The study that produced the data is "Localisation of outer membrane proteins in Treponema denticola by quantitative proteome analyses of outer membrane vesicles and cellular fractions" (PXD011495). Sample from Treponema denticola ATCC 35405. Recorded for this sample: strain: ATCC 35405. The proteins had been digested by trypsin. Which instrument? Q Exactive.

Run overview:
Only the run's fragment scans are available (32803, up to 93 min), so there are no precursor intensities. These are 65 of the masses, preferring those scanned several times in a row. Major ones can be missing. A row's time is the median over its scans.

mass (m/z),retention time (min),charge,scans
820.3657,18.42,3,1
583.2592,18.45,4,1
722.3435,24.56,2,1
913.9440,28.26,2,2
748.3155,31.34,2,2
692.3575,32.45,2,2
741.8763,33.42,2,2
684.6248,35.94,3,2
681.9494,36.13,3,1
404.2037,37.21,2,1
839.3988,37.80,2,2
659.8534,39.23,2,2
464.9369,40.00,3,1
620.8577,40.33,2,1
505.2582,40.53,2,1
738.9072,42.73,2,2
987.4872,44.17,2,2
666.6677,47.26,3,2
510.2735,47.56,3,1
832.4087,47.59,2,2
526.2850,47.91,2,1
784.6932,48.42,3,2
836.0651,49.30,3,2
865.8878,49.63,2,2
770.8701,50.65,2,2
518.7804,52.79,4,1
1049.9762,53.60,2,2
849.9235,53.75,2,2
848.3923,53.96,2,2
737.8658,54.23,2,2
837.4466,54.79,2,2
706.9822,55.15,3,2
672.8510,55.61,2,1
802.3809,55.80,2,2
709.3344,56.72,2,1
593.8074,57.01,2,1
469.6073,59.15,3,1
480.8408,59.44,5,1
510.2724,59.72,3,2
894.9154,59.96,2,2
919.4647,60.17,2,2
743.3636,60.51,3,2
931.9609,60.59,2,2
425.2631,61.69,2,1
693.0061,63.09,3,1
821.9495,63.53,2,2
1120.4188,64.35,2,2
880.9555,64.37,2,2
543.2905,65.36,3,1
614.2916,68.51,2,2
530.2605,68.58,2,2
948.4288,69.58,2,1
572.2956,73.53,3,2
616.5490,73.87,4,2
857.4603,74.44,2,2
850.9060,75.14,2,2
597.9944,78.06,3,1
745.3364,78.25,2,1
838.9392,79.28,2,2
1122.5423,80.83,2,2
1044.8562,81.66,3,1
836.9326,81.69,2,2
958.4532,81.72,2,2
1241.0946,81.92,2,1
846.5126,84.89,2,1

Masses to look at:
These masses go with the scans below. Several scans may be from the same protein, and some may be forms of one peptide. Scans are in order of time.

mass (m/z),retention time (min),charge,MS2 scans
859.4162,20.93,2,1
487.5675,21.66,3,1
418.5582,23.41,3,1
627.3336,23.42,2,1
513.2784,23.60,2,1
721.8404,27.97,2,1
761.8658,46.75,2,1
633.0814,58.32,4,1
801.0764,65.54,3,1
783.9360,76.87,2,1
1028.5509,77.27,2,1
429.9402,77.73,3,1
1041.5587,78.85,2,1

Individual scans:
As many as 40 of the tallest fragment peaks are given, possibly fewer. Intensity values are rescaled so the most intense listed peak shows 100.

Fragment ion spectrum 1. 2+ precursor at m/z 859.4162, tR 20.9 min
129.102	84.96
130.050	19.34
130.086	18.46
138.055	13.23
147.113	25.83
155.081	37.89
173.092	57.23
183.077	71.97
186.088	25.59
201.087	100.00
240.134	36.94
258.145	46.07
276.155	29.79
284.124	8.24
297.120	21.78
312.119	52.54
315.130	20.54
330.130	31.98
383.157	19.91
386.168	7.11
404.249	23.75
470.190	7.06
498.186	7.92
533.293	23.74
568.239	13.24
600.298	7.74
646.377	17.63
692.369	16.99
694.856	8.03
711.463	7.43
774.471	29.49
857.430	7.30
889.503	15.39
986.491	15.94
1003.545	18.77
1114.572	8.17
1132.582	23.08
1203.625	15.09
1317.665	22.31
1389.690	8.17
Proposed peptides:
1. EAEANAENDKLEKEK (99%)
Peak identities: 147.113 y1 | 276.155 y2 | 404.249 y3 | 533.293 y4 | 646.377 y5 | 774.471 y6 | 889.503 y7 | 1003.545 y8 | 1132.582 y9 | 1203.625 y10 | 1317.665 y11 | 694.856 y12(2+) | 201.087 b2 | 330.130 b3 | 129.102 y1-H2O | 130.086 y1-NH3 | 258.145 y2-H2O | 1114.572 y9-H2O | 183.077 b2-H2O | 312.119 b3-H2O | 383.157 b4-H2O | 498.186 b5-NH3 | 568.239 b6-H2O | 173.092 a2 | 186.088 internal-AN | 297.120 internal-EAN-H2O | 315.130 internal-EAN | 386.168 internal-AEAN

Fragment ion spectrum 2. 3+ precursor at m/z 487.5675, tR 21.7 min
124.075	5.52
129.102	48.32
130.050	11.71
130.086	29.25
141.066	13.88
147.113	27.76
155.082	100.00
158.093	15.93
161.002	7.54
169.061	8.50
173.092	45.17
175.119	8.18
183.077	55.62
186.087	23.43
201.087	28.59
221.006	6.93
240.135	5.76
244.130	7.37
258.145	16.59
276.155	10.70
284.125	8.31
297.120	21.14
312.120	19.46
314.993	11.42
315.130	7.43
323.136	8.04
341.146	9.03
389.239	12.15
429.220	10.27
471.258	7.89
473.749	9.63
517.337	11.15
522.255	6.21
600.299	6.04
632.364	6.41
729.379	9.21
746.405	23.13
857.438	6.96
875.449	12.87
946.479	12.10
Relative to scan 1, this peptide measures about 257.14 Da lighter. Shared peaks include that scan's b2, y1 and y2. Shifted by that mass: scan 1's y5 to 389.239 (y3 here), y6 to 517.337 (y4 here), y7 to 632.364 (y5 here), y8 to 746.405 (y6 here), y9 to 875.449 (y7 here).
Proposed peptides:
1. EAEANAENDKLEK (99%)
Peak identities: 147.113 y1 | 276.155 y2 | 389.239 y3 | 517.337 y4 | 632.364 y5 | 746.405 y6 | 875.449 y7 | 946.479 y8 | 473.749 y8(2+) | 201.087 b2 | 129.102 y1-H2O | 130.086 y1-NH3 | 258.145 y2-H2O | 729.379 y6-NH3 | 857.438 y7-H2O | 429.220 y7-H2O(2+) | 522.255 y9-NH3(2+) | 183.077 b2-H2O | 312.120 b3-H2O | 173.092 a2 | 158.093 internal-AN-CO | 186.087 internal-AN | 244.130 internal-DK | 297.120 internal-EAN-H2O | 315.130 internal-EAN | 471.258 internal-NDKL

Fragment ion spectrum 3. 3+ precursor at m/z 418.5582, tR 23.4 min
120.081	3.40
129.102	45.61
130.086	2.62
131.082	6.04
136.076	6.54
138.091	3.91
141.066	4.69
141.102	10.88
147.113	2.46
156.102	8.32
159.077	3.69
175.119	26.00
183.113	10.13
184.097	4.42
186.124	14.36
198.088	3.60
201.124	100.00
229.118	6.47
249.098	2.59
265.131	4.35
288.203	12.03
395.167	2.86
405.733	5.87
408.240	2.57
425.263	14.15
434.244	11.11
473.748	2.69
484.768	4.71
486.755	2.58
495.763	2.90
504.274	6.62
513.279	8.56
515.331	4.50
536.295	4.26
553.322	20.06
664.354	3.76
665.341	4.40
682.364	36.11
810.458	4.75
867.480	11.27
Proposed peptides:
1. DLGTGKEQHIR (99%)
Peak identities: 175.119 y1 | 288.203 y2 | 425.263 y3 | 553.322 y4 | 682.364 y5 | 810.458 y6 | 405.733 y6(2+) | 867.480 y7 | 434.244 y7(2+) | 484.768 y8(2+) | 513.279 y9(2+) | 229.118 b2 | 408.240 y3-NH3 | 536.295 y4-NH3 | 664.354 y5-H2O | 665.341 y5-NH3 | 504.274 y9-H2O(2+) | 201.124 a2 | 131.082 internal-GT-CO | 141.066 internal-GT-H2O | 159.077 internal-GT | 186.124 internal-GK | 395.167 internal-EQH

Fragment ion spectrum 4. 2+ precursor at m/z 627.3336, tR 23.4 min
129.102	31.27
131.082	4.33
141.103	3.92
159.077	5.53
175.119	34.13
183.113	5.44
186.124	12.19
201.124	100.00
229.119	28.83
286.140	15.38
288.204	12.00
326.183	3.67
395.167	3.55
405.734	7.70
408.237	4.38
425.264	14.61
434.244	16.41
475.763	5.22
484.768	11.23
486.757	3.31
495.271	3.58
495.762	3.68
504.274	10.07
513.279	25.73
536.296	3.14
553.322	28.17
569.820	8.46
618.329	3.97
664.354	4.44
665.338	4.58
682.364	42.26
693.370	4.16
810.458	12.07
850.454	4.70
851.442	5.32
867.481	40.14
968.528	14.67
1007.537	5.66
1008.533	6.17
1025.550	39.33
Same neutral mass as scan 3, in a different charge state and at about the same time. The peaks in common include that scan's y4, y5, y6, y6(2+), y7, y7(2+), y8(2+) and y9(2+).
Proposed peptides:
1. DLGTGKEQHIR (99%)
Peak identities: 175.119 y1 | 288.204 y2 | 425.264 y3 | 553.322 y4 | 682.364 y5 | 810.458 y6 | 405.734 y6(2+) | 867.481 y7 | 434.244 y7(2+) | 968.528 y8 | 484.768 y8(2+) | 1025.550 y9 | 513.279 y9(2+) | 569.820 y10(2+) | 229.119 b2 | 286.140 b3 | 408.237 y3-NH3 | 536.296 y4-NH3 | 664.354 y5-H2O | 665.338 y5-NH3 | 850.454 y7-NH3 | 475.763 y8-H2O(2+) | 1007.537 y9-H2O | 1008.533 y9-NH3 | 504.274 y9-H2O(2+) | 201.124 a2 | 618.329 prec-H2O(2+) | 131.082 internal-GT-CO | 159.077 internal-GT | 186.124 internal-GK | 395.167 internal-EQH

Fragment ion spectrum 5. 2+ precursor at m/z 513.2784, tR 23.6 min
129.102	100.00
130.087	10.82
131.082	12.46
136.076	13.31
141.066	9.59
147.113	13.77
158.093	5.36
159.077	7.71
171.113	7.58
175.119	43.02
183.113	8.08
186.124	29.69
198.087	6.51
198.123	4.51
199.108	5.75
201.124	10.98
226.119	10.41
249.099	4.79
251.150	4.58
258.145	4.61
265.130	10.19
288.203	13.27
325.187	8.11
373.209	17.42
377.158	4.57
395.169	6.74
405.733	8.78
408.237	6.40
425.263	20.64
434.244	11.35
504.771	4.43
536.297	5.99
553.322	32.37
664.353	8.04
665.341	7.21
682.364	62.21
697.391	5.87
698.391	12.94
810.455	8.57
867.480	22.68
Compared with scan 4, the neutral mass is about 228.11 Da lighter. Shared peaks include that scan's y2, y3, y4, y5, y6, y6(2+), y7 and y7(2+).
Proposed peptides:
1. GTGKEQHIR (99%)
Peak identities: 175.119 y1 | 288.203 y2 | 425.263 y3 | 553.322 y4 | 682.364 y5 | 810.455 y6 | 405.733 y6(2+) | 867.480 y7 | 434.244 y7(2+) | 159.077 b2 | 158.093 y1-NH3 | 408.237 y3-NH3 | 536.297 y4-NH3 | 664.353 y5-H2O | 665.341 y5-NH3 | 141.066 b2-H2O | 198.087 b3-H2O | 131.082 a2 | 186.124 internal-GK | 251.150 internal-HI | 258.145 internal-KE | 377.158 internal-EQH-H2O | 395.169 internal-EQH

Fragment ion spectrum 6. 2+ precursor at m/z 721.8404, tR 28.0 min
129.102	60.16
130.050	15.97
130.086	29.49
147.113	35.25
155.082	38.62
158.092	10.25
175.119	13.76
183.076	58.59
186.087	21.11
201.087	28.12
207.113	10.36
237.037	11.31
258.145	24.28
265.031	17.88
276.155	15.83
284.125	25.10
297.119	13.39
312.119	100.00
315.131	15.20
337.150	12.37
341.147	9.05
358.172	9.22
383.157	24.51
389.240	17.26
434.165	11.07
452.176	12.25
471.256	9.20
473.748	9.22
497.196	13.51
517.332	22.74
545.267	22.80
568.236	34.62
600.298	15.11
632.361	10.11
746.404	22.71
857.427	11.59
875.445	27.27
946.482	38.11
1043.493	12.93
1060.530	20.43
Against scan 2, the neutral mass is about 18.01 Da lighter. Shared peaks include that scan's y2, y3, y4, y5, y6, y7, y8 and y8(2+).
Proposed peptides:
1. EAE[Dehydrated]ANAENDKLEK (80%)
2. E[Dehydrated]AEANAENDKLEK (5%)
The fragments leave the site open.
Peak identities for the first candidate: 147.113 y1 | 276.155 y2 | 389.240 y3 | 517.332 y4 | 632.361 y5 | 746.404 y6 | 875.445 y7 | 946.482 y8 | 473.748 y8(2+) | 1060.530 y9 | 201.087 b2 | 312.119 b3 | 383.157 b4 | 497.196 b5 | 568.236 b6 | 129.102 y1-H2O | 130.086 y1-NH3 | 258.145 y2-H2O | 1043.493 y9-NH3 | 183.076 b2-H2O | 284.125 a3 | 158.092 internal-AN-CO | 186.087 internal-AN | 297.119 internal-E[Dehydrated]AN | 315.131 internal-NAE | 358.172 internal-NDK | 471.256 internal-NDKL

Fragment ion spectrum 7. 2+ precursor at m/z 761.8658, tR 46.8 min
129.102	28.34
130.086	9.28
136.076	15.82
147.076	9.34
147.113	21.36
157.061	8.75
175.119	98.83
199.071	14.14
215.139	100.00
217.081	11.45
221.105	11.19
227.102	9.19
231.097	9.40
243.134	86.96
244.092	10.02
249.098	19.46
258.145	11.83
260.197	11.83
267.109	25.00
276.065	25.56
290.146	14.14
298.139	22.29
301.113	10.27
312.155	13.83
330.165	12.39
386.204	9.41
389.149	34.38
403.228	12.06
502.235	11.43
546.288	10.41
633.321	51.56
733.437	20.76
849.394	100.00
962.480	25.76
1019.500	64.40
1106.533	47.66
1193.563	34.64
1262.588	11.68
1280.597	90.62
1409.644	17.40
Proposed peptides:
1. IESSSGLSESE[Methyl]IDR (90%)
Peak identities: 175.119 y1 | 290.146 y2 | 403.228 y3 | 546.288 y4 | 633.321 y5 | 849.394 y7 | 962.480 y8 | 1019.500 y9 | 1106.533 y10 | 1193.563 y11 | 1280.597 y12 | 1409.644 y13 | 243.134 b2 | 330.165 b3 | 386.204 y3-NH3 | 1262.588 y12-H2O | 312.155 b3-H2O | 215.139 a2 | 199.071 internal-ES-H2O | 217.081 internal-ES | 231.097 internal-SE[Methyl] | 258.145 internal-SGL

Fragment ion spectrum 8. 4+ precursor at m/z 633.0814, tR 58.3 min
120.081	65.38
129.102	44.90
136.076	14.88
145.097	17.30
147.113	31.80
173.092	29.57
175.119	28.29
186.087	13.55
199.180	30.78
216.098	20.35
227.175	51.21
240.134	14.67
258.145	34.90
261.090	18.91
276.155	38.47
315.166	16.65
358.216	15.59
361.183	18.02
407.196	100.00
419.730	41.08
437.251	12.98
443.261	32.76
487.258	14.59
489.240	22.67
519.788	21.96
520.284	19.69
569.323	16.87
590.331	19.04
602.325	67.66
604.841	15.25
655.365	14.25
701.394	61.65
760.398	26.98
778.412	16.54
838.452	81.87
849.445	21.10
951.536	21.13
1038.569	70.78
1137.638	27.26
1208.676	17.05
Proposed peptides:
1. KSQVFSTAADGQTAVSIHVLQGER (99%)
Peak identities: 175.119 y1 | 361.183 y3 | 489.240 y4 | 602.325 y5 | 701.394 y6 | 838.452 y7 | 419.730 y7(2+) | 951.536 y8 | 1038.569 y9 | 519.788 y9(2+) | 1137.638 y10 | 569.323 y10(2+) | 1208.676 y11 | 604.841 y11(2+) | 655.365 y12(2+) | 443.261 b4 | 590.331 b5 | 778.412 b7 | 849.445 b8 | 760.398 b7-H2O | 145.097 internal-TA-CO | 173.092 internal-TA | 186.087 internal-GQ | 216.098 internal-SQ | 240.134 internal-AVS-H2O | 258.145 internal-AVS | 315.166 internal-SQV | 407.196 internal-FSTA | 437.251 internal-VSIH | 120.081 immonium F

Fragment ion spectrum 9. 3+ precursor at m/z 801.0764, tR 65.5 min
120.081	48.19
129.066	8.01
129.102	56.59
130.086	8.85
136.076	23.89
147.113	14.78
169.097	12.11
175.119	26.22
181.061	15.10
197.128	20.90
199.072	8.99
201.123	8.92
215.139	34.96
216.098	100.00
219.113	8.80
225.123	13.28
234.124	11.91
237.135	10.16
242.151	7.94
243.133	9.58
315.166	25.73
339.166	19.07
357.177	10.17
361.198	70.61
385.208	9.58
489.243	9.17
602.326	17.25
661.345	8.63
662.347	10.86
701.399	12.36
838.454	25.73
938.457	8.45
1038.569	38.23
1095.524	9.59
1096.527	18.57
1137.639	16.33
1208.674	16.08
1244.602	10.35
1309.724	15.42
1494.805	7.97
Compared with scan 8, this peptide measures about 128.09 Da lighter. Recurring here: that scan's y1, y4, y5, y6, y7, y9, y10 and y11. Shifted by that mass: scan 8's b4 to 315.166 (b3 here).
Proposed peptides:
1. SQVFSTAADGQTAVSIHVLQGER (99%)
Peak identities: 175.119 y1 | 489.243 y4 | 602.326 y5 | 701.399 y6 | 838.454 y7 | 1038.569 y9 | 1137.639 y10 | 1208.674 y11 | 1309.724 y12 | 1494.805 y14 | 216.098 b2 | 315.166 b3 | 199.072 b2-NH3 | 201.123 internal-SI | 237.135 internal-HV | 242.151 internal-LQ | 120.081 immonium F

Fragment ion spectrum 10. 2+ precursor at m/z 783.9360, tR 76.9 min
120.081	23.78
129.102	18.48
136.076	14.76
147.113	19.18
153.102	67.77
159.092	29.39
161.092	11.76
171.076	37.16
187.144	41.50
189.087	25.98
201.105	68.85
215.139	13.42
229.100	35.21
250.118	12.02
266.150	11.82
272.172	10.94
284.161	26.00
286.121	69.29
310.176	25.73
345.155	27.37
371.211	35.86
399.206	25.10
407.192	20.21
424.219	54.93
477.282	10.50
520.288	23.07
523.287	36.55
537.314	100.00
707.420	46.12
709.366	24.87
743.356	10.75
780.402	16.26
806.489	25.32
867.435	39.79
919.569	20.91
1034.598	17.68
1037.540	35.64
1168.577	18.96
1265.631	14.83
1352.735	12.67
Proposed peptides:
1. TLGNFDLVGIPPAPR (99%)
Peak identities: 272.172 y2 | 537.314 y5 | 707.420 y7 | 806.489 y8 | 919.569 y9 | 1034.598 y10 | 1352.735 y13 | 215.139 b2 | 520.288 y5-NH3 | 187.144 a2 | 266.150 internal-PPA | 120.081 immonium F
Likely also present: STLPMGISAWVNYK (2+, m/z 783.90): 147.113 y1 | 189.087 b2 | 310.176 y2 | 424.219 y3 | 523.287 y4 | 709.366 y5 | 780.402 y6 | 867.435 y7 | 1037.540 y9 | 1168.577 y10 | 1265.631 y11

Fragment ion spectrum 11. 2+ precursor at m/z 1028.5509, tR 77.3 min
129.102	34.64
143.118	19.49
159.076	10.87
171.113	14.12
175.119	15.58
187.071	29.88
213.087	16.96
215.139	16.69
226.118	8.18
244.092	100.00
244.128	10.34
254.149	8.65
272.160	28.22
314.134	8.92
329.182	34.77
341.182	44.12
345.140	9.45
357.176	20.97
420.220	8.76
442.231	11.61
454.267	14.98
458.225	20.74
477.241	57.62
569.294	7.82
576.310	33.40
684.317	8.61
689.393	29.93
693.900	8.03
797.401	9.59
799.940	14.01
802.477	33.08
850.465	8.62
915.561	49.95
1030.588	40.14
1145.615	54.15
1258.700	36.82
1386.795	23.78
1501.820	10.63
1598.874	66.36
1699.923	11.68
Proposed peptides:
1. DAGITPDKIDDILLVGGSTR (99%)
Peak identities: 175.119 y1 | 420.220 y4 | 477.241 y5 | 576.310 y6 | 689.393 y7 | 802.477 y8 | 915.561 y9 | 1030.588 y10 | 1145.615 y11 | 1258.700 y12 | 1386.795 y13 | 693.900 y13(2+) | 1501.820 y14 | 1598.874 y15 | 799.940 y15(2+) | 1699.923 y16 | 850.465 y16(2+) | 187.071 b2 | 244.092 b3 | 357.176 b4 | 458.225 b5 | 159.076 a2 | 329.182 a4 | 143.118 internal-GI-CO | 171.113 internal-GI | 213.087 internal-PD | 215.139 internal-IT | 244.128 internal-DK | 254.149 internal-GIT-H2O | 272.160 internal-GIT | 314.134 internal-TPD | 341.182 internal-PDK | 442.231 internal-TPDK | 454.267 internal-PDKI | 569.294 internal-PDKID | 684.317 internal-PDKIDD

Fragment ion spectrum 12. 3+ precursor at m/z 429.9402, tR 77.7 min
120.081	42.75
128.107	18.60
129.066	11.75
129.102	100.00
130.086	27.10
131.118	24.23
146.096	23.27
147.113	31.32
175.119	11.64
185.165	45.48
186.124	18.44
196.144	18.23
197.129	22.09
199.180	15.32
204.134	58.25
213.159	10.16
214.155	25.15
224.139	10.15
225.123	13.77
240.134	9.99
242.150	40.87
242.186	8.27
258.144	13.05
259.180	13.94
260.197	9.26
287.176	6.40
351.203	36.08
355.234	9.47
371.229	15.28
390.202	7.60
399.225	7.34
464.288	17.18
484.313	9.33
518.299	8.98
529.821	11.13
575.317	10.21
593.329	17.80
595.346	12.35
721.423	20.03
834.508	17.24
Proposed peptides:
1. VLQIIKEIFGK (99%)
Peak identities: 147.113 y1 | 204.134 y2 | 351.203 y3 | 464.288 y4 | 593.329 y5 | 721.423 y6 | 834.508 y7 | 213.159 b2 | 129.102 y1-H2O | 130.086 y1-NH3 | 186.124 y2-H2O | 575.317 y5-H2O | 529.821 y9-NH3(2+) | 185.165 a2 | 214.155 internal-LQ-CO | 240.134 internal-KE-H2O | 242.150 internal-LQ | 242.186 internal-IK | 258.144 internal-KE | 355.234 internal-LQI | 371.229 internal-IKE | 390.202 internal-EIF | 484.313 internal-IIKE | 518.299 internal-KEIF | 120.081 immonium F

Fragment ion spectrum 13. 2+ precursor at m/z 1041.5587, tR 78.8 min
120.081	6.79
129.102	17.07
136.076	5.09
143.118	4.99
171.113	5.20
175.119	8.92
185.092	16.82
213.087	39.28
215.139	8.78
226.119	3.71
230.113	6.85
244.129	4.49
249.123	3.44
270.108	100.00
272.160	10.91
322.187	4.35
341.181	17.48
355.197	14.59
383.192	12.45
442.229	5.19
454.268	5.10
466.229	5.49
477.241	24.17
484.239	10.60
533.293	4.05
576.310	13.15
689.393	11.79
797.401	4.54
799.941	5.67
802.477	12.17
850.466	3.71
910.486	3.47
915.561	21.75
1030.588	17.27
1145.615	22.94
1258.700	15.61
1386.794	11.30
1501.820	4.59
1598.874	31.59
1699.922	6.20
Relative to scan 11, this peptide measures about 26.02 Da heavier. Recurring here: scan 11's y11, y12, y13, y14, y15, y15(2+), y16 and y16(2+). Moved by the same mass: that scan's b2 to 213.087, b3 to 270.108, b4 to 383.192, b5 to 484.239.
Proposed peptides:
1. [Delta:H(2)C(2)]-DAGITPDKIDDILLVGGSTR (90%)
Peak identities: 175.119 y1 | 477.241 y5 | 576.310 y6 | 689.393 y7 | 802.477 y8 | 915.561 y9 | 1030.588 y10 | 1145.615 y11 | 1258.700 y12 | 1386.794 y13 | 1501.820 y14 | 1598.874 y15 | 799.941 y15(2+) | 1699.922 y16 | 850.466 y16(2+) | 213.087 b2 | 270.108 b3 | 383.192 b4 | 484.239 b5 | 466.229 b5-H2O | 185.092 a2 | 355.197 a4 | 143.118 internal-GI-CO | 171.113 internal-GI | 215.139 internal-IT | 244.129 internal-DK | 272.160 internal-GIT | 341.181 internal-PDK | 442.229 internal-TPDK | 454.268 internal-PDKI

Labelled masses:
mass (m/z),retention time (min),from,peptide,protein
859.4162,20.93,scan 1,EAEANAENDKLEKEK,dnaK
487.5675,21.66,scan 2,EAEANAENDKLEK,dnaK
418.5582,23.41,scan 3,DLGTGKEQHIR,dnaK
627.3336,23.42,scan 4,DLGTGKEQHIR,dnaK
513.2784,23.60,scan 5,GTGKEQHIR,dnaK
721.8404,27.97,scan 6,EAE[Dehydrated]ANAENDKLEK (site uncertain),dnaK
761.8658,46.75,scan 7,IESSSGLSESE[Methyl]IDR,dnaK
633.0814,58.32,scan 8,KSQVFSTAADGQTAVSIHVLQGER,dnaK
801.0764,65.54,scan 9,SQVFSTAADGQTAVSIHVLQGER,dnaK
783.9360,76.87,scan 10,TLGNFDLVGIPPAPR,dnaK
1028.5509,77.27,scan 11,DAGITPDKIDDILLVGGSTR,dnaK
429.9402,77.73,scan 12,VLQIIKEIFGK,dnaK
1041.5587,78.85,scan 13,[Delta:H(2)C(2)]-DAGITPDKIDDILLVGGSTR,dnaK

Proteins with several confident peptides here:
- Scans 1, 2, 3, 4, 5, 6, 7, 8, 9, 10, 11, 12 and 13: 10 peptides of Chaperone protein DnaK (dnaK, Q73Q16). These scans cover residues 320-339, 343-353, 416-439, 447-461, 484-508 and 512-526 of its 646 residues.